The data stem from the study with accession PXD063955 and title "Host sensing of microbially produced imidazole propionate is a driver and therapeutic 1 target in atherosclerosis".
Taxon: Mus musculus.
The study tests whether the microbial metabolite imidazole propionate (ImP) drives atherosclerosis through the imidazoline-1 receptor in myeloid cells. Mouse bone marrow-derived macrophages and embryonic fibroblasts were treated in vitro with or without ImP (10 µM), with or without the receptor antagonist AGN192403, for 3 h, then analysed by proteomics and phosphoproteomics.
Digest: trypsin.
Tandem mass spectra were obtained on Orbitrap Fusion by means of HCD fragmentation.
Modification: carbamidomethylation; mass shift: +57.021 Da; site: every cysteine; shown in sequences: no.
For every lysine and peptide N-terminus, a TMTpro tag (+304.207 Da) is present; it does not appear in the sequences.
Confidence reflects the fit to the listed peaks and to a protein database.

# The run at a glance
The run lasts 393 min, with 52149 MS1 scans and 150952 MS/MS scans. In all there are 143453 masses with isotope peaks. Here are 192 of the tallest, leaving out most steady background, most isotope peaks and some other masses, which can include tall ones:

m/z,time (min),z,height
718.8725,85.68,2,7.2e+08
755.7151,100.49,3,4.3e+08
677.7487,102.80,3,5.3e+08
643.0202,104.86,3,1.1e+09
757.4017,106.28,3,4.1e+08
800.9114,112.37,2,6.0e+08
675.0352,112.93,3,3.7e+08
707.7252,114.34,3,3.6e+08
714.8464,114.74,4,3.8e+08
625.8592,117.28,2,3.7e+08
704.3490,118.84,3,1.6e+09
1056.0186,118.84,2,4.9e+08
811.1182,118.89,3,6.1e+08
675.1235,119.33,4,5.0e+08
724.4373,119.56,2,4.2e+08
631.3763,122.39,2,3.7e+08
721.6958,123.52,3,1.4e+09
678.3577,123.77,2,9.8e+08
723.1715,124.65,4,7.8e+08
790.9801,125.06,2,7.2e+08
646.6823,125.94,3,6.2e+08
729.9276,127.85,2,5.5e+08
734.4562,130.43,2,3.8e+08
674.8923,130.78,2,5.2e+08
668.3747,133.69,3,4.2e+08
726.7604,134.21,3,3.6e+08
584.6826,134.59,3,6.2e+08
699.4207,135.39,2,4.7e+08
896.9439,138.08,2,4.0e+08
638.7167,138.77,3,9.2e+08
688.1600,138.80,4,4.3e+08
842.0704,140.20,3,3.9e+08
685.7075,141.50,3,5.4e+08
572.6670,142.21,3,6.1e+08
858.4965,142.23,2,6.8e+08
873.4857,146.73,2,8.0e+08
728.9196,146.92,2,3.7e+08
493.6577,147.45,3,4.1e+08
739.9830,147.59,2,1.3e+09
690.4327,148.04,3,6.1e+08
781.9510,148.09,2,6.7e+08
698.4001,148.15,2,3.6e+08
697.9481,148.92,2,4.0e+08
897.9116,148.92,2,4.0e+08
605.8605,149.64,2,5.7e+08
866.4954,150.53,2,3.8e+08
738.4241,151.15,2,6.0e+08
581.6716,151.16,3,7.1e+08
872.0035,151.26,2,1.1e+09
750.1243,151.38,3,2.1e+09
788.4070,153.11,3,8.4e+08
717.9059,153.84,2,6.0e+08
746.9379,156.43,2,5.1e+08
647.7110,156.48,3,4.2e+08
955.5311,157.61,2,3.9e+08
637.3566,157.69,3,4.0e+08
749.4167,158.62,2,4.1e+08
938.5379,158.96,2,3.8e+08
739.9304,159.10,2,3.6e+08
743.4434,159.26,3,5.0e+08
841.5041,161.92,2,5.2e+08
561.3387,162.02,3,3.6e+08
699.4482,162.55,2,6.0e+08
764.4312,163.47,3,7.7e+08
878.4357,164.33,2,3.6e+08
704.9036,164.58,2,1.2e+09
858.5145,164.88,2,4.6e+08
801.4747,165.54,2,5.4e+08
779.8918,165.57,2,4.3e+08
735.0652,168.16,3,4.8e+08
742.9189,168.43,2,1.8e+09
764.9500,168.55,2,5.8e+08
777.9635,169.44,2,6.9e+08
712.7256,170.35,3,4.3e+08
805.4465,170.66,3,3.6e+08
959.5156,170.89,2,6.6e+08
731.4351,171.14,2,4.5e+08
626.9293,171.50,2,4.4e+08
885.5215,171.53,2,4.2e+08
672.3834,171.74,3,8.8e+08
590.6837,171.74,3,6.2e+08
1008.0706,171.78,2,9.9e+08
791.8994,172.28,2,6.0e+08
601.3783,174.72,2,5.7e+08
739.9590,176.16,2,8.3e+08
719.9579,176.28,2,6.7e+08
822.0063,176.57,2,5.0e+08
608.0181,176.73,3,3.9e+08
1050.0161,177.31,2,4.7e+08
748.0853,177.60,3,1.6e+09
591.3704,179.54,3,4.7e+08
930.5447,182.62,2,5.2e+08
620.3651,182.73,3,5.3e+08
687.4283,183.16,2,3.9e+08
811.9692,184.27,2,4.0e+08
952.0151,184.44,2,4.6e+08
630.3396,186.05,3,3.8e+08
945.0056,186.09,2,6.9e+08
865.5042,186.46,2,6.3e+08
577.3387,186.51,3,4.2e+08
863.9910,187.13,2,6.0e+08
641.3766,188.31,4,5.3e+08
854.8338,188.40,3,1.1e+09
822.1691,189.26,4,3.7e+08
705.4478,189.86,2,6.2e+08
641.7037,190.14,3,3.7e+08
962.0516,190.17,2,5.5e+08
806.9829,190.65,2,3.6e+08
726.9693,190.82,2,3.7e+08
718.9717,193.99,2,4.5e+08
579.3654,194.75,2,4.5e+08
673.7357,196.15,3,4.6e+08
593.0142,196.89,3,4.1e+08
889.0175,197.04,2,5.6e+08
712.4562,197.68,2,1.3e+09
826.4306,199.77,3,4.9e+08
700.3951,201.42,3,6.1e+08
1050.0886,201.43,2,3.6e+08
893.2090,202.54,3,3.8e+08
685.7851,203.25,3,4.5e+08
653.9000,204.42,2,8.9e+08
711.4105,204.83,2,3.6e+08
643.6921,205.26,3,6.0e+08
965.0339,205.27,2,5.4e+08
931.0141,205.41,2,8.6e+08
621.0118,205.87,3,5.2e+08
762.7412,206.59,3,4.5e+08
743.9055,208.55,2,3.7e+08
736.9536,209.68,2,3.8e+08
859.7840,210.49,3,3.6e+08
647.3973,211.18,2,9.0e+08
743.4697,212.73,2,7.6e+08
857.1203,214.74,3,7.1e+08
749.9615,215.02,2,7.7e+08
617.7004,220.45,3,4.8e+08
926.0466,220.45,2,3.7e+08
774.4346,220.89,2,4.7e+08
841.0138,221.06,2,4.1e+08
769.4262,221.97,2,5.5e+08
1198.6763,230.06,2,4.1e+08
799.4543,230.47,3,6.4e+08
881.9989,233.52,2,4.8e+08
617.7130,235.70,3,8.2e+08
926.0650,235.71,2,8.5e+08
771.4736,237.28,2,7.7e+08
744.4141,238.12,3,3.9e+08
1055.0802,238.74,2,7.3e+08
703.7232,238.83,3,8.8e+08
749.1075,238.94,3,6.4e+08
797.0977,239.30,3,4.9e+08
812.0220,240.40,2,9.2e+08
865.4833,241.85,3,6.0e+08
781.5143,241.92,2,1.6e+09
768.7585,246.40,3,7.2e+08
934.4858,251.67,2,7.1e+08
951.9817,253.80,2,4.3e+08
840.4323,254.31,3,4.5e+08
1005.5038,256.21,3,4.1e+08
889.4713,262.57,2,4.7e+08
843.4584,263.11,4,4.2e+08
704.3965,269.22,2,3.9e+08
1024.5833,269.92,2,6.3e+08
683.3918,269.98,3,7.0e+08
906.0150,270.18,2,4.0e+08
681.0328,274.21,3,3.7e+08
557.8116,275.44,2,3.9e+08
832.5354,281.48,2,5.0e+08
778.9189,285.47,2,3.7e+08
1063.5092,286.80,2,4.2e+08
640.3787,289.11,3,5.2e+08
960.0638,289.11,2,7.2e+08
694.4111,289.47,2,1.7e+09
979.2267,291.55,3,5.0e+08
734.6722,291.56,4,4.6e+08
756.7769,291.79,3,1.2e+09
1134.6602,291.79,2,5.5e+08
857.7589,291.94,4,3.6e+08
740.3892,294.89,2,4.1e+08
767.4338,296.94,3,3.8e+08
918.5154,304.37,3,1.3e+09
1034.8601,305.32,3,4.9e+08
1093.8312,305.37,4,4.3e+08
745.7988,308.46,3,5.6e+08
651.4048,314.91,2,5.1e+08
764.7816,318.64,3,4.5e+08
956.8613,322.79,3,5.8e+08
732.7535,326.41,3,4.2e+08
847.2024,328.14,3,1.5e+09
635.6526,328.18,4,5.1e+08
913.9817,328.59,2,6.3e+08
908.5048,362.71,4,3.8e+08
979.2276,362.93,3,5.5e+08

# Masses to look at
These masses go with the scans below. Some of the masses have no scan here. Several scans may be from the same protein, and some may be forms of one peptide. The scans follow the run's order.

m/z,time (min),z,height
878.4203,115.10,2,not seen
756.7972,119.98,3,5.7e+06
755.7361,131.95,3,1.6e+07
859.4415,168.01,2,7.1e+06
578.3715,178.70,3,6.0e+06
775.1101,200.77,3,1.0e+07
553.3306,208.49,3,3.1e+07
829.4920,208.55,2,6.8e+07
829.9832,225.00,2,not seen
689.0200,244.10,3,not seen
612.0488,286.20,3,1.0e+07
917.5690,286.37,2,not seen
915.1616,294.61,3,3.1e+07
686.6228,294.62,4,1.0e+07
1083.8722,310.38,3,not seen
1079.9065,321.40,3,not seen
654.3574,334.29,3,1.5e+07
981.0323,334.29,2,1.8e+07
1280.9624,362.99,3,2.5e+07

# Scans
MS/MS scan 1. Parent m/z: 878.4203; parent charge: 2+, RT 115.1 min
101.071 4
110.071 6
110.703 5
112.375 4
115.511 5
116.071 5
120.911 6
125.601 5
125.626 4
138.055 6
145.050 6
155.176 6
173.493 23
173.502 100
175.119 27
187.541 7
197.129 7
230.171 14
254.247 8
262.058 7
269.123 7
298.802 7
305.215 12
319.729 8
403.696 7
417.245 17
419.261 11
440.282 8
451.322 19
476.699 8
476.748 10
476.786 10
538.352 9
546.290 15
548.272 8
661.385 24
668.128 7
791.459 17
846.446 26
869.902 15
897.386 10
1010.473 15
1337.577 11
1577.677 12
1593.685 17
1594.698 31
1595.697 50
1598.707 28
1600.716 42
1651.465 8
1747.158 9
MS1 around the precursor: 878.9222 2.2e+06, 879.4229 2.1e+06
Rank 1: NCTCGLAEELER, probability 0.99
Ion assignments:
101.071 4 unassigned
110.071 6 unassigned
110.703 5 unassigned
112.375 4 unassigned
115.511 5 unassigned
116.071 5 unassigned
120.911 6 unassigned
125.601 5 unassigned
125.626 4 unassigned
138.055 6 unassigned
145.050 6 unassigned
155.176 6 unassigned
173.493 23 unassigned
173.502 100 unassigned
175.119 27 y1
187.541 7 unassigned
197.129 7 unassigned
230.171 14 unassigned
254.247 8 unassigned
262.058 7 unassigned
269.123 7 unassigned
298.802 7 unassigned
305.215 12 intact tag
319.729 8 unassigned
403.696 7 unassigned
417.245 17 y3
419.261 11 b1
440.282 8 unassigned
451.322 19 unassigned
476.699 8 unassigned
476.748 10 unassigned
476.786 10 unassigned
538.352 9 unassigned
546.290 15 y4
548.272 8 unassigned
661.385 24 unassigned
668.128 7 unassigned
791.459 17 unassigned
846.446 26 unassigned
869.902 15 precursor-NH3++
897.386 10 b5
1010.473 15 b6
1337.577 11 y11
1577.677 12 unassigned
1593.685 17 unassigned
1594.698 31 unassigned
1595.697 50 unassigned
1598.707 28 unassigned
1600.716 42 unassigned
1651.465 8 unassigned
1747.158 9 unassigned

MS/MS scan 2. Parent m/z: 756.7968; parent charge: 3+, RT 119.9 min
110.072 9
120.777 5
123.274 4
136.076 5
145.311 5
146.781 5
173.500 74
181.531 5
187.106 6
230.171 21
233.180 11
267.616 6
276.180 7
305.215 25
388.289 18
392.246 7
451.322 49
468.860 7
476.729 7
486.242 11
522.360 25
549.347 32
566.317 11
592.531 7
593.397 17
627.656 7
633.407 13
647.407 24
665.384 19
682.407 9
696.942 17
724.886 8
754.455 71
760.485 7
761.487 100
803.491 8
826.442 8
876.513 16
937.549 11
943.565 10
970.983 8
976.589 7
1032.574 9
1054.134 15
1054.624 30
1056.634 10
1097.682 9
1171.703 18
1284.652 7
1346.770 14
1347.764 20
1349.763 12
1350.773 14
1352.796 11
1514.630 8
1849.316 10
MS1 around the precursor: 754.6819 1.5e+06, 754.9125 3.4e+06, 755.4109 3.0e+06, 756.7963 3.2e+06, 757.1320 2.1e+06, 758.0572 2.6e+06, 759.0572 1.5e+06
Rank 1: SSSVKPVVDPAAAK, probability 0.99
Ion assignments:
110.072 9 unassigned
120.777 5 unassigned
123.274 4 unassigned
136.076 5 unassigned
145.311 5 unassigned
146.781 5 unassigned
173.500 74 unassigned
181.531 5 unassigned
187.106 6 unassigned
230.171 21 unassigned
233.180 11 unassigned
267.616 6 unassigned
276.180 7 unassigned
305.215 25 intact tag
388.289 18 unassigned
392.246 7 b1
451.322 49 y1
468.860 7 unassigned
476.729 7 unassigned
486.242 11 unassigned
522.360 25 y2
549.347 32 b5++
566.317 11 b3
592.531 7 unassigned
593.397 17 y3
627.656 7 unassigned
633.407 13 unassigned
647.407 24 b7++
665.384 19 b4
682.407 9 unassigned
696.942 17 b8++
724.886 8 unassigned
754.455 71 b9++
760.485 7 unassigned
761.487 100 y5
803.491 8 unassigned
826.442 8 unassigned
876.513 16 y6
937.549 11 unassigned
943.565 10 unassigned
970.983 8 unassigned
976.589 7 unassigned
1032.574 9 unassigned
1054.134 15 unassigned
1054.624 30 unassigned
1056.634 10 y8-H2O
1097.682 9 b5
1171.703 18 y9
1284.652 7 unassigned
1346.770 14 unassigned
1347.764 20 unassigned
1349.763 12 unassigned
1350.773 14 unassigned
1352.796 11 unassigned
1514.630 8 unassigned
1849.316 10 unassigned

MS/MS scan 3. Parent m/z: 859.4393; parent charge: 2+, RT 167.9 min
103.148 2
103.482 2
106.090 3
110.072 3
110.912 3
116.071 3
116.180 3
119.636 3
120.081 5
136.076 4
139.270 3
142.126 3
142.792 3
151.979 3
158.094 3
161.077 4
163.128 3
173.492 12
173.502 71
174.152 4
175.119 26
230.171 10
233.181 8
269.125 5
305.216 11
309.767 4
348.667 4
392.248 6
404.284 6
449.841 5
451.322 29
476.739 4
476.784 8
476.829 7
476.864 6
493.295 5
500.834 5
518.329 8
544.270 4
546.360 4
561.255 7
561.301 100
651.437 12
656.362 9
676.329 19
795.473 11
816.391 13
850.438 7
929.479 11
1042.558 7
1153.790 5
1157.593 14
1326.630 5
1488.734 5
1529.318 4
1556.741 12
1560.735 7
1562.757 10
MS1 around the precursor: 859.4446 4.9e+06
Rank 1: STYCLLN(+0.98)GLTDR, probability 0.99
Ion assignments:
103.148 2 unassigned
103.482 2 unassigned
106.090 3 unassigned
110.072 3 unassigned
110.912 3 unassigned
116.071 3 unassigned
116.180 3 unassigned
119.636 3 unassigned
120.081 5 unassigned
136.076 4 immonium Y
139.270 3 unassigned
142.126 3 unassigned
142.792 3 unassigned
151.979 3 unassigned
158.094 3 y1-NH3
161.077 4 unassigned
163.128 3 unassigned
173.492 12 unassigned
173.502 71 unassigned
174.152 4 unassigned
175.119 26 y1
230.171 10 unassigned
233.181 8 unassigned
269.125 5 unassigned
305.216 11 intact tag
309.767 4 unassigned
348.667 4 unassigned
392.248 6 b1
404.284 6 unassigned
449.841 5 unassigned
451.322 29 unassigned
476.739 4 unassigned
476.784 8 unassigned
476.829 7 unassigned
476.864 6 unassigned
493.295 5 b2
500.834 5 unassigned
518.329 8 unassigned
544.270 4 y5-NH3
546.360 4 unassigned
561.255 7 unassigned
561.301 100 y5
651.437 12 unassigned
656.362 9 b3
676.329 19 y6
795.473 11 unassigned
816.391 13 b4
850.438 7 precursor-H2O++
929.479 11 b5
1042.558 7 b6
1153.790 5 unassigned
1157.593 14 b7
1326.630 5 y11
1488.734 5 unassigned
1529.318 4 unassigned
1556.741 12 unassigned
1560.735 7 unassigned
1562.757 10 unassigned

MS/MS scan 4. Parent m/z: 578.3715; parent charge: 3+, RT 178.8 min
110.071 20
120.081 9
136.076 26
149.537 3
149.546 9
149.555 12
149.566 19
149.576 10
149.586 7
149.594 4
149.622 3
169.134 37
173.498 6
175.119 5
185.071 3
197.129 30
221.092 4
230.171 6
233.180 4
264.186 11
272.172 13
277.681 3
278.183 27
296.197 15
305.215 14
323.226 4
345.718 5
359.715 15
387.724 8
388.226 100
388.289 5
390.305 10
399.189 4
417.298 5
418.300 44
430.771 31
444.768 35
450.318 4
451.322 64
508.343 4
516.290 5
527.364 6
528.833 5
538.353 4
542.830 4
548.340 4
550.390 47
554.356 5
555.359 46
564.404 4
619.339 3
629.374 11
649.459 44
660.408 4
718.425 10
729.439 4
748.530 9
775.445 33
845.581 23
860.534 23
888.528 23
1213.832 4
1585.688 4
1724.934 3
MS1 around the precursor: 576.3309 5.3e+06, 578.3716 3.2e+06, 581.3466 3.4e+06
Rank 1: LHYGLPVVVK, probability 0.99
Ion assignments:
110.071 20 immonium H
120.081 9 unassigned
136.076 26 immonium Y
149.537 3 unassigned
149.546 9 unassigned
149.555 12 unassigned
149.566 19 unassigned
149.576 10 unassigned
149.586 7 unassigned
149.594 4 unassigned
149.622 3 unassigned
169.134 37 int. PV-CO
173.498 6 unassigned
175.119 5 unassigned
185.071 3 unassigned
197.129 30 int. PV
221.092 4 int. YG
230.171 6 unassigned
233.180 4 unassigned
264.186 11 unassigned
272.172 13 unassigned
277.681 3 unassigned
278.183 27 b2++
296.197 15 int. PVV
305.215 14 intact tag
323.226 4 unassigned
345.718 5 unassigned
359.715 15 b3++
387.724 8 unassigned
388.226 100 b4++
388.289 5 unassigned
390.305 10 a1
399.189 4 unassigned
417.298 5 unassigned
418.300 44 b1
430.771 31 unassigned
444.768 35 b5++
450.318 4 unassigned
451.322 64 y1
508.343 4 y7++
516.290 5 unassigned
527.364 6 a2
528.833 5 unassigned
538.353 4 unassigned
542.830 4 b7++
548.340 4 unassigned
550.390 47 y2
554.356 5 unassigned
555.359 46 b2
564.404 4 unassigned
619.339 3 unassigned
629.374 11 unassigned
649.459 44 y3
660.408 4 unassigned
718.425 10 b3
729.439 4 unassigned
748.530 9 y4
775.445 33 b4
845.581 23 y5
860.534 23 a5
888.528 23 b5
1213.832 4 unassigned
1585.688 4 unassigned
1724.934 3 unassigned

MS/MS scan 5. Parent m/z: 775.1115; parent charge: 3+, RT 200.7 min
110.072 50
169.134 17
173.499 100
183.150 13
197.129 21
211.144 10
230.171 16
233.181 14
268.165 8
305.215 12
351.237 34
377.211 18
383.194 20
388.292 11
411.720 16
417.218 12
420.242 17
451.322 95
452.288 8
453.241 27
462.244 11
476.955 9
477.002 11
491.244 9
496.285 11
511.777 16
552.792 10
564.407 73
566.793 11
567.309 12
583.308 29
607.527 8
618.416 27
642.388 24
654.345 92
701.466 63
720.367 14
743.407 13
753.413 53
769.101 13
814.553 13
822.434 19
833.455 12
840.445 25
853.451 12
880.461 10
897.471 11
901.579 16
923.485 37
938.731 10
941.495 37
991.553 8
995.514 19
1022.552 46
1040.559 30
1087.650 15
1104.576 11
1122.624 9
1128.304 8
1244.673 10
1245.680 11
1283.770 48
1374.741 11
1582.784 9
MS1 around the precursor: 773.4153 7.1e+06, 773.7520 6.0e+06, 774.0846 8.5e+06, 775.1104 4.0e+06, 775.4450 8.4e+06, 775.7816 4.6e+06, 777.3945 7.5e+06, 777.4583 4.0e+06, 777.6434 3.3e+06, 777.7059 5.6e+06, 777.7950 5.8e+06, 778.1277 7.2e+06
Rank 1: DYAVSTVPVADSLHLK, probability 0.99
Ion assignments:
110.072 50 immonium H
169.134 17 int. VP-CO
173.499 100 unassigned
183.150 13 unassigned
197.129 21 int. VP
211.144 10 unassigned
230.171 16 unassigned
233.181 14 unassigned
268.165 8 int. PVA
305.215 12 intact tag
351.237 34 y3++
377.211 18 unassigned
383.194 20 int. PVAD
388.292 11 unassigned
411.720 16 unassigned
417.218 12 unassigned
420.242 17 b1
451.322 95 y1
452.288 8 unassigned
453.241 27 unassigned
462.244 11 unassigned
476.955 9 unassigned
477.002 11 unassigned
491.244 9 unassigned
496.285 11 unassigned
511.777 16 unassigned
552.792 10 unassigned
564.407 73 y2
566.793 11 unassigned
567.309 12 unassigned
583.308 29 b2
607.527 8 unassigned
618.416 27 unassigned
642.388 24 y9++
654.345 92 b3
701.466 63 y3
720.367 14 unassigned
743.407 13 unassigned
753.413 53 b4
769.101 13 unassigned
814.553 13 y4
822.434 19 b5-H2O
833.455 12 unassigned
840.445 25 b5
853.451 12 unassigned
880.461 10 b14++
897.471 11 unassigned
901.579 16 y5
923.485 37 b6-H2O
938.731 10 unassigned
941.495 37 b6
991.553 8 unassigned
995.514 19 unassigned
1022.552 46 b7-H2O
1040.559 30 b7
1087.650 15 y7
1104.576 11 unassigned
1122.624 9 unassigned
1128.304 8 unassigned
1244.673 10 unassigned
1245.680 11 unassigned
1283.770 48 y9
1374.741 11 unassigned
1582.784 9 unassigned

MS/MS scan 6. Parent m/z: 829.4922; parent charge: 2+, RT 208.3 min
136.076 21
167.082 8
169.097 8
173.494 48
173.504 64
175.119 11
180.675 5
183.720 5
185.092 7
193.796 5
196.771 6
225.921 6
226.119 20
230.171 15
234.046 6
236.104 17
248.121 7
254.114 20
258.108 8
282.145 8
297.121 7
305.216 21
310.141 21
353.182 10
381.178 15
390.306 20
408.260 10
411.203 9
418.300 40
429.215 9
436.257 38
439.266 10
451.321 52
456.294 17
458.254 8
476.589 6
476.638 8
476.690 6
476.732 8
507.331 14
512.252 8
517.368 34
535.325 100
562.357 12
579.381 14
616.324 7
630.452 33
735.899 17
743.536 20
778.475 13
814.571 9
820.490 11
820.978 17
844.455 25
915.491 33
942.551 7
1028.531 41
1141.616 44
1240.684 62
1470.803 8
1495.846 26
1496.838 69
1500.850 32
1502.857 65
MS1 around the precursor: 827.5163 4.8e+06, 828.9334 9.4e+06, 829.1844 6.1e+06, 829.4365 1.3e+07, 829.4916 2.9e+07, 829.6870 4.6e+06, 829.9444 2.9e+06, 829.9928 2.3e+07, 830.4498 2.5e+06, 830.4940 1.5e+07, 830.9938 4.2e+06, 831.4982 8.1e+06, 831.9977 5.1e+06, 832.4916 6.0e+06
Rank 1: LVILANNCPALR, probability 0.99
Ion assignments:
136.076 21 unassigned
167.082 8 unassigned
169.097 8 unassigned
173.494 48 unassigned
173.504 64 unassigned
175.119 11 y1
180.675 5 unassigned
183.720 5 unassigned
185.092 7 unassigned
193.796 5 unassigned
196.771 6 unassigned
225.921 6 unassigned
226.119 20 unassigned
230.171 15 unassigned
234.046 6 unassigned
236.104 17 unassigned
248.121 7 unassigned
254.114 20 unassigned
258.108 8 unassigned
282.145 8 unassigned
297.121 7 unassigned
305.216 21 intact tag
310.141 21 unassigned
353.182 10 unassigned
381.178 15 unassigned
390.306 20 a1
408.260 10 unassigned
411.203 9 unassigned
418.300 40 b1
429.215 9 unassigned
436.257 38 unassigned
439.266 10 y4-NH3
451.321 52 unassigned
456.294 17 y4
458.254 8 unassigned
476.589 6 unassigned
476.638 8 unassigned
476.690 6 unassigned
476.732 8 unassigned
507.331 14 unassigned
512.252 8 unassigned
517.368 34 b2
535.325 100 unassigned
562.357 12 unassigned
579.381 14 unassigned
616.324 7 y5
630.452 33 b3
735.899 17 unassigned
743.536 20 b4
778.475 13 unassigned
814.571 9 b5
820.490 11 precursor-H2O++
820.978 17 precursor-NH3++
844.455 25 unassigned
915.491 33 unassigned
942.551 7 unassigned
1028.531 41 y9
1141.616 44 y10
1240.684 62 y11
1470.803 8 unassigned
1495.846 26 unassigned
1496.838 69 unassigned
1500.850 32 unassigned
1502.857 65 unassigned

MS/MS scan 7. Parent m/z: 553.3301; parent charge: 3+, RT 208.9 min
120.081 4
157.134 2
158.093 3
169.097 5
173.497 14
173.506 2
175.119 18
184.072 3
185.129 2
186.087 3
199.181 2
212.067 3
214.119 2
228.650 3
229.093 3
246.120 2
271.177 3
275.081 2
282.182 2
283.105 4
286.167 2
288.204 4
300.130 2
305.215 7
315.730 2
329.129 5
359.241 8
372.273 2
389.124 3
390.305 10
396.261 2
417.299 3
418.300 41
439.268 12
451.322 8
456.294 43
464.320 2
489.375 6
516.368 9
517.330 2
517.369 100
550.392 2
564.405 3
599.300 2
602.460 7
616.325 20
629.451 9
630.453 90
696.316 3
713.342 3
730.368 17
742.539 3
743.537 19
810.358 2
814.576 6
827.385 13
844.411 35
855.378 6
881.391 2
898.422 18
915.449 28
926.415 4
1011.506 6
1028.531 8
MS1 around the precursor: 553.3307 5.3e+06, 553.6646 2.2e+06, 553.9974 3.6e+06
The same neutral mass as scan 6, in a different charge state. The peaks in common include that scan's b2, b3, b4, b5, y1, y4, y5 and y9.
Rank 1: LVILANNCPALR, probability 0.99
Ion assignments:
120.081 4 unassigned
157.134 2 int. LA-CO
158.093 3 y1-NH3
169.097 5 int. PA
173.497 14 unassigned
173.506 2 unassigned
175.119 18 y1
184.072 3 unassigned
185.129 2 int. LA
186.087 3 int. AN
199.181 2 unassigned
212.067 3 unassigned
214.119 2 unassigned
228.650 3 y4++
229.093 3 int. NN
246.120 2 unassigned
271.177 3 y2-NH3
275.081 2 int. NC
282.182 2 int. PAL
283.105 4 unassigned
286.167 2 unassigned
288.204 4 y2
300.130 2 int. ANN
305.215 7 intact tag
315.730 2 unassigned
329.129 5 int. CPA
359.241 8 y3
372.273 2 unassigned
389.124 3 int. NNC
390.305 10 a1
396.261 2 unassigned
417.299 3 unassigned
418.300 41 b1
439.268 12 y4-NH3
451.322 8 unassigned
456.294 43 y4
464.320 2 unassigned
489.375 6 a2
516.368 9 unassigned
517.330 2 unassigned
517.369 100 b2
550.392 2 unassigned
564.405 3 unassigned
599.300 2 y5-NH3
602.460 7 a3
616.325 20 y5
629.451 9 unassigned
630.453 90 b3
696.316 3 unassigned
713.342 3 y6-NH3
730.368 17 y6
742.539 3 unassigned
743.537 19 b4
810.358 2 unassigned
814.576 6 b5
827.385 13 y7-NH3
844.411 35 y7
855.378 6 unassigned
881.391 2 unassigned
898.422 18 y8-NH3
915.449 28 y8
926.415 4 unassigned
1011.506 6 y9-NH3
1028.531 8 y9

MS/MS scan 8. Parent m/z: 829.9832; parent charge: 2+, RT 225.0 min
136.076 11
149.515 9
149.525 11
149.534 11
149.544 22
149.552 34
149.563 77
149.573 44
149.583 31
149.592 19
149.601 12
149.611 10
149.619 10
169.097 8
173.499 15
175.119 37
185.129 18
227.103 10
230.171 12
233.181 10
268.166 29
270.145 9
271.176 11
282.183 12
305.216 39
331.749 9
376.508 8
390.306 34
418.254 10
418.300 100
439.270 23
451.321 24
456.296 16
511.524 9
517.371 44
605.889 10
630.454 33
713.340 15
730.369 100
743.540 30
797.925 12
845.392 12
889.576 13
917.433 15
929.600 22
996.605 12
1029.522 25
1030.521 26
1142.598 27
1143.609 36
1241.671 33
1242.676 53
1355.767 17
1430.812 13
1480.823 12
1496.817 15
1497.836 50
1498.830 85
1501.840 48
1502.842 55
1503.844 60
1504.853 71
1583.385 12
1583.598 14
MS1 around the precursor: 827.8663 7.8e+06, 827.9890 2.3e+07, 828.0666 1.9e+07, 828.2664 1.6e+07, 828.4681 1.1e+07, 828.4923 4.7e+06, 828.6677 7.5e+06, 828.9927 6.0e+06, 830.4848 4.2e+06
Relative to scan 6, this peptide measures about 0.98 Da heavier. The peaks in common include scan 6's b1, b2, b3, b4, y1 and y4. Shifted by that mass: scan 6's y9 to 1029.522, y10 to 1142.598, y11 to 1241.671.
Rank 1: LVILAN(+0.98)NCPALR, probability 0.99
Ion assignments:
136.076 11 unassigned
149.515 9 unassigned
149.525 11 unassigned
149.534 11 unassigned
149.544 22 unassigned
149.552 34 unassigned
149.563 77 unassigned
149.573 44 unassigned
149.583 31 unassigned
149.592 19 unassigned
149.601 12 unassigned
149.611 10 unassigned
149.619 10 unassigned
169.097 8 unassigned
173.499 15 unassigned
175.119 37 y1
185.129 18 unassigned
227.103 10 unassigned
230.171 12 unassigned
233.181 10 unassigned
268.166 29 unassigned
270.145 9 unassigned
271.176 11 y2-NH3
282.183 12 int. PAL
305.216 39 intact tag
331.749 9 unassigned
376.508 8 unassigned
390.306 34 a1
418.254 10 unassigned
418.300 100 b1
439.270 23 y4-NH3
451.321 24 unassigned
456.296 16 y4
511.524 9 unassigned
517.371 44 b2
605.889 10 unassigned
630.454 33 b3
713.340 15 y6-NH3
730.369 100 y6
743.540 30 b4
797.925 12 unassigned
845.392 12 y7
889.576 13 unassigned
917.433 15 unassigned
929.600 22 b6
996.605 12 unassigned
1029.522 25 y9
1030.521 26 y9 isotope
1142.598 27 y10
1143.609 36 y10 isotope
1241.671 33 y11
1242.676 53 unassigned
1355.767 17 unassigned
1430.812 13 unassigned
1480.823 12 unassigned
1496.817 15 unassigned
1497.836 50 unassigned
1498.830 85 unassigned
1501.840 48 unassigned
1502.842 55 unassigned
1503.844 60 unassigned
1504.853 71 unassigned
1583.385 12 unassigned
1583.598 14 unassigned

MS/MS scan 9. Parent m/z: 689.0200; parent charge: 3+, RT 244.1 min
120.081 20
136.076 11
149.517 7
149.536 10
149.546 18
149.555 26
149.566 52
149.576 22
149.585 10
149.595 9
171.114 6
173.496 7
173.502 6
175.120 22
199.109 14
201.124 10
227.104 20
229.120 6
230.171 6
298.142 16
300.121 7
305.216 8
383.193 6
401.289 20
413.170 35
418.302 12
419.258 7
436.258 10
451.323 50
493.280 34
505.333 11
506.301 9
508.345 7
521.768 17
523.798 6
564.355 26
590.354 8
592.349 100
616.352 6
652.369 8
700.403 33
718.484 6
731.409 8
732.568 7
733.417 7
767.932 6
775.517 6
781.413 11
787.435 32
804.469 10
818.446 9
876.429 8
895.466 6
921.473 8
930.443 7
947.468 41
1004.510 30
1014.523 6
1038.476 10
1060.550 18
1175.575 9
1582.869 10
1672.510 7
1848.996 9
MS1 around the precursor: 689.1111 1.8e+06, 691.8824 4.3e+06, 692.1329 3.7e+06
Rank 1: MGVPEADLCSPSDLLR as its M+1 isotope, probability 0.99
Ion assignments:
120.081 20 unassigned
136.076 11 unassigned
149.517 7 unassigned
149.536 10 unassigned
149.546 18 unassigned
149.555 26 unassigned
149.566 52 unassigned
149.576 22 unassigned
149.585 10 unassigned
149.595 9 unassigned
171.114 6 unassigned
173.496 7 unassigned
173.502 6 unassigned
175.120 22 y1
199.109 14 int. PE-CO
201.124 10 int. DL-CO
227.104 20 int. PE
229.120 6 int. DL
230.171 6 unassigned
298.142 16 int. PEA
300.121 7 int. PSD
305.216 8 intact tag
383.193 6 int. GVPE
401.289 20 y3
413.170 35 int. PEAD
418.302 12 unassigned
419.258 7 unassigned
436.258 10 b1
451.323 50 unassigned
493.280 34 b2
505.333 11 unassigned
506.301 9 unassigned
508.345 7 unassigned
521.768 17 unassigned
523.798 6 unassigned
564.355 26 a3
590.354 8 unassigned
592.349 100 b3
616.352 6 unassigned
652.369 8 unassigned
700.403 33 y6
718.484 6 unassigned
731.409 8 unassigned
732.568 7 unassigned
733.417 7 unassigned
767.932 6 unassigned
775.517 6 unassigned
781.413 11 unassigned
787.435 32 y7
804.469 10 unassigned
818.446 9 b5
876.429 8 unassigned
895.466 6 unassigned
921.473 8 unassigned
930.443 7 y8-NH3
947.468 41 y8
1004.510 30 b7
1014.523 6 unassigned
1038.476 10 unassigned
1060.550 18 y9
1175.575 9 y10
1582.869 10 unassigned
1672.510 7 unassigned
1848.996 9 unassigned

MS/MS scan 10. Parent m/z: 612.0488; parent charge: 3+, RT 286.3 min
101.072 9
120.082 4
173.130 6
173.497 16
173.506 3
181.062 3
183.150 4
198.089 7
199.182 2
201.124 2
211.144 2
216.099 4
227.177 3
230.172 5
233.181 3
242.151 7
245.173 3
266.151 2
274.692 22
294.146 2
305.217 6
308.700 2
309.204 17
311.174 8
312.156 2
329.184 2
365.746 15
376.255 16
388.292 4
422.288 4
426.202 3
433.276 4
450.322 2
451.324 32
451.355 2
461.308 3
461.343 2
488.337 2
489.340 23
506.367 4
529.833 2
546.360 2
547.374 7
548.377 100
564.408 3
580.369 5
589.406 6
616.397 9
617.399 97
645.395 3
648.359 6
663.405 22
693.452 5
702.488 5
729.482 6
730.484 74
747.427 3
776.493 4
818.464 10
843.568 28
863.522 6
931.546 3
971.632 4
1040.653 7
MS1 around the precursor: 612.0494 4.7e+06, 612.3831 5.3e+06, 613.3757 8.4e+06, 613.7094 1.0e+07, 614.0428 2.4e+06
Rank 1: ALQILQSIDPK, probability 0.99
Ion assignments:
101.072 9 immonium Q
120.082 4 unassigned
173.130 6 int. SI-CO
173.497 16 unassigned
173.506 3 unassigned
181.062 3 unassigned
183.150 4 unassigned
198.089 7 int. QS-H2O
199.182 2 int. IL-CO
201.124 2 int. SI
211.144 2 unassigned
216.099 4 int. QS
227.177 3 int. IL
230.172 5 unassigned
233.181 3 unassigned
242.151 7 int. LQ
245.173 3 unassigned
266.151 2 unassigned
274.692 22 y2++
294.146 2 unassigned
305.217 6 intact tag
308.700 2 unassigned
309.204 17 unassigned
311.174 8 int. LQS-H2O
312.156 2 unassigned
329.184 2 int. LQS
365.746 15 unassigned
376.255 16 b1
388.292 4 unassigned
422.288 4 unassigned
426.202 3 unassigned
433.276 4 unassigned
450.322 2 unassigned
451.324 32 y1
451.355 2 unassigned
461.308 3 unassigned
461.343 2 a2
488.337 2 unassigned
489.340 23 b2
506.367 4 unassigned
529.833 2 unassigned
546.360 2 unassigned
547.374 7 unassigned
548.377 100 y2
564.408 3 unassigned
580.369 5 unassigned
589.406 6 a3
616.397 9 unassigned
617.399 97 b3
645.395 3 y3-H2O
648.359 6 unassigned
663.405 22 y3
693.452 5 unassigned
702.488 5 a4
729.482 6 unassigned
730.484 74 b4
747.427 3 unassigned
776.493 4 y4
818.464 10 unassigned
843.568 28 b5
863.522 6 y5
931.546 3 unassigned
971.632 4 b6
1040.653 7 b7-H2O

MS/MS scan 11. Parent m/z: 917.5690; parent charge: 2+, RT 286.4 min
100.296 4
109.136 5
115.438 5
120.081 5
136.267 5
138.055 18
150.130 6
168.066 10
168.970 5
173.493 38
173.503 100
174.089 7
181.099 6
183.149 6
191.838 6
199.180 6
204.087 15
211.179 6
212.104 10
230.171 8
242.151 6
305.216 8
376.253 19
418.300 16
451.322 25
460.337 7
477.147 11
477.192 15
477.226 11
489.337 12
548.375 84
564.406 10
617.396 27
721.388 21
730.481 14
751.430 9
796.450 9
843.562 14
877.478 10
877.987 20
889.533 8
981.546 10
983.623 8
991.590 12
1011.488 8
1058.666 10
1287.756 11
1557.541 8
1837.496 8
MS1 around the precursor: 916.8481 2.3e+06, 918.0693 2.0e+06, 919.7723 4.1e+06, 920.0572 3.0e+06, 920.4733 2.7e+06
The same neutral mass as scan 10, in a different charge state and at about the same time. Shared peaks include scan 10's b1, b2, b3, b4, b5, y1 and y2.
Rank 1: ALQILQSIDPK, probability 0.99
Ion assignments:
100.296 4 unassigned
109.136 5 unassigned
115.438 5 unassigned
120.081 5 unassigned
136.267 5 unassigned
138.055 18 unassigned
150.130 6 unassigned
168.066 10 unassigned
168.970 5 unassigned
173.493 38 unassigned
173.503 100 unassigned
174.089 7 unassigned
181.099 6 unassigned
183.149 6 unassigned
191.838 6 unassigned
199.180 6 unassigned
204.087 15 unassigned
211.179 6 unassigned
212.104 10 unassigned
230.171 8 unassigned
242.151 6 unassigned
305.216 8 intact tag
376.253 19 b1
418.300 16 unassigned
451.322 25 y1
460.337 7 unassigned
477.147 11 unassigned
477.192 15 unassigned
477.226 11 unassigned
489.337 12 b2
548.375 84 y2
564.406 10 unassigned
617.396 27 b3
721.388 21 unassigned
730.481 14 b4
751.430 9 unassigned
796.450 9 unassigned
843.562 14 b5
877.478 10 unassigned
877.987 20 unassigned
889.533 8 unassigned
981.546 10 unassigned
983.623 8 unassigned
991.590 12 unassigned
1011.488 8 unassigned
1058.666 10 b7
1287.756 11 unassigned
1557.541 8 unassigned
1837.496 8 unassigned

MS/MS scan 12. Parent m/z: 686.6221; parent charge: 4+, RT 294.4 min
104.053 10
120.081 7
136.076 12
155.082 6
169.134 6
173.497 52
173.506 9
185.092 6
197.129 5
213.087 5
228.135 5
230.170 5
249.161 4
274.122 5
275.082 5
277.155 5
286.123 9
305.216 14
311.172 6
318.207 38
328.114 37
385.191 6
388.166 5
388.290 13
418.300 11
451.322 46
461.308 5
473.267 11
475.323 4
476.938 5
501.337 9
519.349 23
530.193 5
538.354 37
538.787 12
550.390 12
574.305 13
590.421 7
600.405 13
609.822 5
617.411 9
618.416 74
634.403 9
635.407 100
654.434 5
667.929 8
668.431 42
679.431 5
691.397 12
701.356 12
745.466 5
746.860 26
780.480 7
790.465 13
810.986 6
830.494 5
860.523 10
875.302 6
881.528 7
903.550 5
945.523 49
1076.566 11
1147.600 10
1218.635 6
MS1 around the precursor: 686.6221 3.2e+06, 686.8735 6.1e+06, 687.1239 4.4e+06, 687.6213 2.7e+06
Rank 1: LTVPDDMAANCIYLNIPSK, probability 0.99
Ion assignments:
104.053 10 immonium M
120.081 7 unassigned
136.076 12 immonium Y
155.082 6 unassigned
169.134 6 int. VP-CO
173.497 52 unassigned
173.506 9 unassigned
185.092 6 int. PS
197.129 5 int. VP
213.087 5 int. PD
228.135 5 int. LN
230.170 5 unassigned
249.161 4 int. IY-CO
274.122 5 int. CI
275.082 5 int. NC
277.155 5 int. IY
286.123 9 unassigned
305.216 14 intact tag
311.172 6 unassigned
318.207 38 y3++
328.114 37 int. PDD
385.191 6 unassigned
388.166 5 int. NCI
388.290 13 unassigned
418.300 11 b1
451.322 46 y1
461.308 5 unassigned
473.267 11 unassigned
475.323 4 unassigned
476.938 5 unassigned
501.337 9 b2-H2O
519.349 23 b2
530.193 5 int. PDDMA
538.354 37 y2
538.787 12 unassigned
550.390 12 unassigned
574.305 13 unassigned
590.421 7 a3
600.405 13 b3-H2O
609.822 5 unassigned
617.411 9 unassigned
618.416 74 b3
634.403 9 unassigned
635.407 100 y3
654.434 5 unassigned
667.929 8 unassigned
668.431 42 unassigned
679.431 5 unassigned
691.397 12 unassigned
701.356 12 unassigned
745.466 5 unassigned
746.860 26 unassigned
780.480 7 unassigned
790.465 13 unassigned
810.986 6 unassigned
830.494 5 b5
860.523 10 unassigned
875.302 6 unassigned
881.528 7 unassigned
903.550 5 unassigned
945.523 49 b6
1076.566 11 b7
1147.600 10 b8
1218.635 6 b9

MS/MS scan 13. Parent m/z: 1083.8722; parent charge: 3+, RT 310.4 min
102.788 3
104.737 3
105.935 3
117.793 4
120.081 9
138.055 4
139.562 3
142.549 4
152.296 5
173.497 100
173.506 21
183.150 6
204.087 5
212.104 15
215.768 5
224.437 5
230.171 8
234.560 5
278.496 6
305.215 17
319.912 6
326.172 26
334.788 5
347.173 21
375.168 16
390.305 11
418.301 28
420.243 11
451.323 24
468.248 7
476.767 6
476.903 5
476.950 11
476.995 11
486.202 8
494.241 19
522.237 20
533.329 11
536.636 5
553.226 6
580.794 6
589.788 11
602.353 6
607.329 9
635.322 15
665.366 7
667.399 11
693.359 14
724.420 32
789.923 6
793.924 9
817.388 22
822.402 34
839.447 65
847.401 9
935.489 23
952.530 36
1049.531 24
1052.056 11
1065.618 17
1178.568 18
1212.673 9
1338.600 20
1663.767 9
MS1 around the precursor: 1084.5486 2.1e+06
Rank 1: DLCELNECPLDPGGYFIIN(+0.98)GSEK, probability 0.99
Ion assignments:
102.788 3 unassigned
104.737 3 unassigned
105.935 3 unassigned
117.793 4 unassigned
120.081 9 immonium F
138.055 4 unassigned
139.562 3 unassigned
142.549 4 unassigned
152.296 5 unassigned
173.497 100 unassigned
173.506 21 unassigned
183.150 6 unassigned
204.087 5 unassigned
212.104 15 int. PGG
215.768 5 unassigned
224.437 5 unassigned
230.171 8 unassigned
234.560 5 unassigned
278.496 6 unassigned
305.215 17 intact tag
319.912 6 unassigned
326.172 26 int. PLD
334.788 5 unassigned
347.173 21 unassigned
375.168 16 int. PGGY
390.305 11 unassigned
418.301 28 unassigned
420.243 11 b1
451.323 24 y1
468.248 7 y6-NH3++
476.767 6 y6++
476.903 5 unassigned
476.950 11 unassigned
476.995 11 unassigned
486.202 8 int. CPLD
494.241 19 unassigned
522.237 20 int. PGGYF
533.329 11 b2
536.636 5 unassigned
553.226 6 unassigned
580.794 6 unassigned
589.788 11 unassigned
602.353 6 unassigned
607.329 9 unassigned
635.322 15 int. PGGYFI
665.366 7 a3
667.399 11 y3
693.359 14 b3
724.420 32 y4
789.923 6 unassigned
793.924 9 y12++
817.388 22 unassigned
822.402 34 b4
839.447 65 y5
847.401 9 unassigned
935.489 23 b5
952.530 36 y6
1049.531 24 b6
1052.056 11 unassigned
1065.618 17 y7
1178.568 18 b7
1212.673 9 y8
1338.600 20 b8
1663.767 9 b11

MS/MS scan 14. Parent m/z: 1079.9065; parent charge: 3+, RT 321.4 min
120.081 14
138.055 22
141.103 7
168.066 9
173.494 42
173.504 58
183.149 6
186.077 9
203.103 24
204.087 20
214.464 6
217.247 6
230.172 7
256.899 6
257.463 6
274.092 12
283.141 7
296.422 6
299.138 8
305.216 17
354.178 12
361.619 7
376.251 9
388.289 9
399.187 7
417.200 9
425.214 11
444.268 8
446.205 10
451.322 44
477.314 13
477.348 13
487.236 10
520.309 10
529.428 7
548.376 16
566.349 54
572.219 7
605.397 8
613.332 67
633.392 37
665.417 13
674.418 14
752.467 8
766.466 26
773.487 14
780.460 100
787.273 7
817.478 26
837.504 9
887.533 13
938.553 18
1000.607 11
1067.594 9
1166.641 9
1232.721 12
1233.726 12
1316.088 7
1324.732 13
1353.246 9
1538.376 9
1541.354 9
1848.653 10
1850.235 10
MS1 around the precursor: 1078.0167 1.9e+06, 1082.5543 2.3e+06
Rank 1: GTGLFPSNFVTTDLSTEVETATVDK, probability 0.99
Ion assignments:
120.081 14 immonium F
138.055 22 unassigned
141.103 7 unassigned
168.066 9 unassigned
173.494 42 unassigned
173.504 58 unassigned
183.149 6 unassigned
186.077 9 unassigned
203.103 24 unassigned
204.087 20 unassigned
214.464 6 unassigned
217.247 6 unassigned
230.172 7 unassigned
256.899 6 unassigned
257.463 6 unassigned
274.092 12 unassigned
283.141 7 unassigned
296.422 6 unassigned
299.138 8 int. PSN
305.216 17 intact tag
354.178 12 unassigned
361.619 7 unassigned
376.251 9 unassigned
388.289 9 unassigned
399.187 7 unassigned
417.200 9 int. VTTD
425.214 11 unassigned
444.268 8 unassigned
446.205 10 int. FPSN
451.322 44 y1
477.314 13 unassigned
477.348 13 unassigned
487.236 10 unassigned
520.309 10 b3
529.428 7 unassigned
548.376 16 unassigned
566.349 54 y2
572.219 7 unassigned
605.397 8 a4
613.332 67 unassigned
633.392 37 b4
665.417 13 y3
674.418 14 unassigned
752.467 8 a5
766.466 26 y4
773.487 14 unassigned
780.460 100 b5
787.273 7 unassigned
817.478 26 unassigned
837.504 9 y5
887.533 13 unassigned
938.553 18 y6
1000.607 11 unassigned
1067.594 9 y7
1166.641 9 unassigned
1232.721 12 unassigned
1233.726 12 unassigned
1316.088 7 unassigned
1324.732 13 b10
1353.246 9 unassigned
1538.376 9 unassigned
1541.354 9 unassigned
1848.653 10 unassigned
1850.235 10 unassigned

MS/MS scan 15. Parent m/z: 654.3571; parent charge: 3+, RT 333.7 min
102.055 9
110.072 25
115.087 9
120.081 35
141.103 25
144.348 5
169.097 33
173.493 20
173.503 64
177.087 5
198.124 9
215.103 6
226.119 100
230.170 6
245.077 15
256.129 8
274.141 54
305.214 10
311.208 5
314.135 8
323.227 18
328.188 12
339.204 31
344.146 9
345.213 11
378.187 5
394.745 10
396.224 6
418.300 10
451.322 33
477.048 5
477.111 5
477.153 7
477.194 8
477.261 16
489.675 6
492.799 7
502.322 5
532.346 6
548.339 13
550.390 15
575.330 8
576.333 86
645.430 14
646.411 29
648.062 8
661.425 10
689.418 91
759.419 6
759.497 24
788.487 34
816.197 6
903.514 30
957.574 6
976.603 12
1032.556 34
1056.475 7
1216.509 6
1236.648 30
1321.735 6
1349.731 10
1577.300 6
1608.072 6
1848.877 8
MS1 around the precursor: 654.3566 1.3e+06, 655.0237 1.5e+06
Rank 1: DGVLVDEFGLPQIPAS, probability 0.99
Ion assignments:
102.055 9 immonium E
110.072 25 unassigned
115.087 9 unassigned
120.081 35 immonium F
141.103 25 unassigned
144.348 5 unassigned
169.097 33 unassigned
173.493 20 unassigned
173.503 64 unassigned
177.087 5 y2
198.124 9 unassigned
215.103 6 unassigned
226.119 100 unassigned
230.170 6 unassigned
245.077 15 unassigned
256.129 8 y3-H2O
274.141 54 y3
305.214 10 intact tag
311.208 5 unassigned
314.135 8 unassigned
323.227 18 unassigned
328.188 12 int. LVD
339.204 31 int. LPQ
344.146 9 int. VDE
345.213 11 unassigned
378.187 5 unassigned
394.745 10 unassigned
396.224 6 int. GLPQ
418.300 10 unassigned
451.322 33 unassigned
477.048 5 unassigned
477.111 5 unassigned
477.153 7 unassigned
477.194 8 unassigned
477.261 16 b2
489.675 6 unassigned
492.799 7 unassigned
502.322 5 unassigned
532.346 6 unassigned
548.339 13 a3
550.390 15 unassigned
575.330 8 unassigned
576.333 86 b3
645.430 14 unassigned
646.411 29 unassigned
648.062 8 unassigned
661.425 10 a4
689.418 91 b4
759.419 6 unassigned
759.497 24 unassigned
788.487 34 b5
816.197 6 unassigned
903.514 30 b6
957.574 6 unassigned
976.603 12 unassigned
1032.556 34 b7
1056.475 7 unassigned
1216.509 6 unassigned
1236.648 30 b9
1321.735 6 a10
1349.731 10 b10
1577.300 6 unassigned
1608.072 6 unassigned
1848.877 8 unassigned

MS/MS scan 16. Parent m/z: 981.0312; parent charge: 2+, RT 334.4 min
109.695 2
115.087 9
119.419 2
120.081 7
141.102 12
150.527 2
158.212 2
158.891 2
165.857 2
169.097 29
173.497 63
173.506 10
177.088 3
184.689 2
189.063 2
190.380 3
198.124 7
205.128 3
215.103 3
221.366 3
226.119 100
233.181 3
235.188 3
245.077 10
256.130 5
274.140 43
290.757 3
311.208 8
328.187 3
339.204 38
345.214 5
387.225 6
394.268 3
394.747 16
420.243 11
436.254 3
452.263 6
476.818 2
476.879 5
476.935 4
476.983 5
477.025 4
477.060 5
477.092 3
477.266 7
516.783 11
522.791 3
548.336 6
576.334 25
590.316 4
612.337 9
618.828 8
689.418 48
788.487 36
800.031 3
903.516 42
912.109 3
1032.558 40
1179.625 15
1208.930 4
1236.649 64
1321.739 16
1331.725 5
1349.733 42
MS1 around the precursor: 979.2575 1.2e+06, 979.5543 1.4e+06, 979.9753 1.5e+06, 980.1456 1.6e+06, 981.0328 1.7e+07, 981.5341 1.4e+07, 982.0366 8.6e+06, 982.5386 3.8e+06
Same neutral mass as scan 15, in a different charge state. Shared peaks include that scan's b4, b5, b6, b7, b9, b10, y2 and y3.
Rank 1: DGVLVDEFGLPQIPAS, probability 0.99
Ion assignments:
109.695 2 unassigned
115.087 9 unassigned
119.419 2 unassigned
120.081 7 immonium F
141.102 12 int. PA-CO
150.527 2 unassigned
158.212 2 unassigned
158.891 2 unassigned
165.857 2 unassigned
169.097 29 int. PA
173.497 63 unassigned
173.506 10 unassigned
177.088 3 y2
184.689 2 unassigned
189.063 2 unassigned
190.380 3 unassigned
198.124 7 int. PQ-CO
205.128 3 unassigned
215.103 3 int. VD
221.366 3 unassigned
226.119 100 int. PQ
233.181 3 unassigned
235.188 3 unassigned
245.077 10 int. DE
256.130 5 y3-H2O
274.140 43 y3
290.757 3 unassigned
311.208 8 unassigned
328.187 3 int. LVD
339.204 38 int. LPQ
345.214 5 unassigned
387.225 6 y4
394.268 3 unassigned
394.747 16 unassigned
420.243 11 b1
436.254 3 int. PQIP
452.263 6 unassigned
476.818 2 unassigned
476.879 5 unassigned
476.935 4 unassigned
476.983 5 unassigned
477.025 4 unassigned
477.060 5 unassigned
477.092 3 unassigned
477.266 7 b2
516.783 11 unassigned
522.791 3 unassigned
548.336 6 a3
576.334 25 b3
590.316 4 unassigned
612.337 9 y6
618.828 8 unassigned
689.418 48 b4
788.487 36 b5
800.031 3 unassigned
903.516 42 b6
912.109 3 unassigned
1032.558 40 b7
1179.625 15 b8
1208.930 4 unassigned
1236.649 64 b9
1321.739 16 a10
1331.725 5 b10-H2O
1349.733 42 b10

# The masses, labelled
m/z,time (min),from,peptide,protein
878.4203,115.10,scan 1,NCTCGLAEELER,Ciapin1
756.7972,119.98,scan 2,SSSVKPVVDPAAAK,Ciapin1
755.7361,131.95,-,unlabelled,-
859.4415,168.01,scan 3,STYCLLN(+0.98)GLTDR,Polr2b
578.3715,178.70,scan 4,LHYGLPVVVK,Ctnnb1
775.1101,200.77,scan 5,DYAVSTVPVADSLHLK,Ddah1
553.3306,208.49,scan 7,LVILANNCPALR,Rpl30
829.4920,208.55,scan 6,LVILANNCPALR,Rpl30
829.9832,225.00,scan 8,LVILAN(+0.98)NCPALR,Rpl30
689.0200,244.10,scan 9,MGVPEADLCSPSDLLR as its M+1 isotope,Lrch4
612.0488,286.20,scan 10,ALQILQSIDPK,Stam2
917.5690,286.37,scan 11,ALQILQSIDPK,Stam2
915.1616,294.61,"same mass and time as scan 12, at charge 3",LTVPDDMAANCIYLNIPSK,Ddah1
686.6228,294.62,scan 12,LTVPDDMAANCIYLNIPSK,Ddah1
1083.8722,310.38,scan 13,DLCELNECPLDPGGYFIIN(+0.98)GSEK,Polr2b
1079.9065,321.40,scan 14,GTGLFPSNFVTTDLSTEVETATVDK,Stam2
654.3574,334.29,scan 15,DGVLVDEFGLPQIPAS,Chmp5
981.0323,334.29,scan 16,DGVLVDEFGLPQIPAS,Chmp5
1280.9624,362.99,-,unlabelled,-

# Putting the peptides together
- Scans 1 and 2: 2 peptides of Anamorsin (Ciapin1, Q8WTY4). These scans cover residues 181-194 and 246-257 of its 309 residues.
- Scans 3 and 13: 2 peptides of DNA-directed RNA polymerase II subunit RPB2 (Polr2b, Q8CFI7). These scans cover residues 158-192 of its 1174 residues.
- Scans 5 and 12: 2 peptides of N(G),N(G)-dimethylarginine dimethylaminohydrolase 1 (Ddah1, Q9CWS0). These scans cover residues 160-175 and 212-230 of its 285 residues.
- Scans 10, 11 and 14: 2 peptides of Signal transducing adapter molecule 2 (Stam2, O88811). These scans cover residues 247-271 and 300-310 of its 523 residues.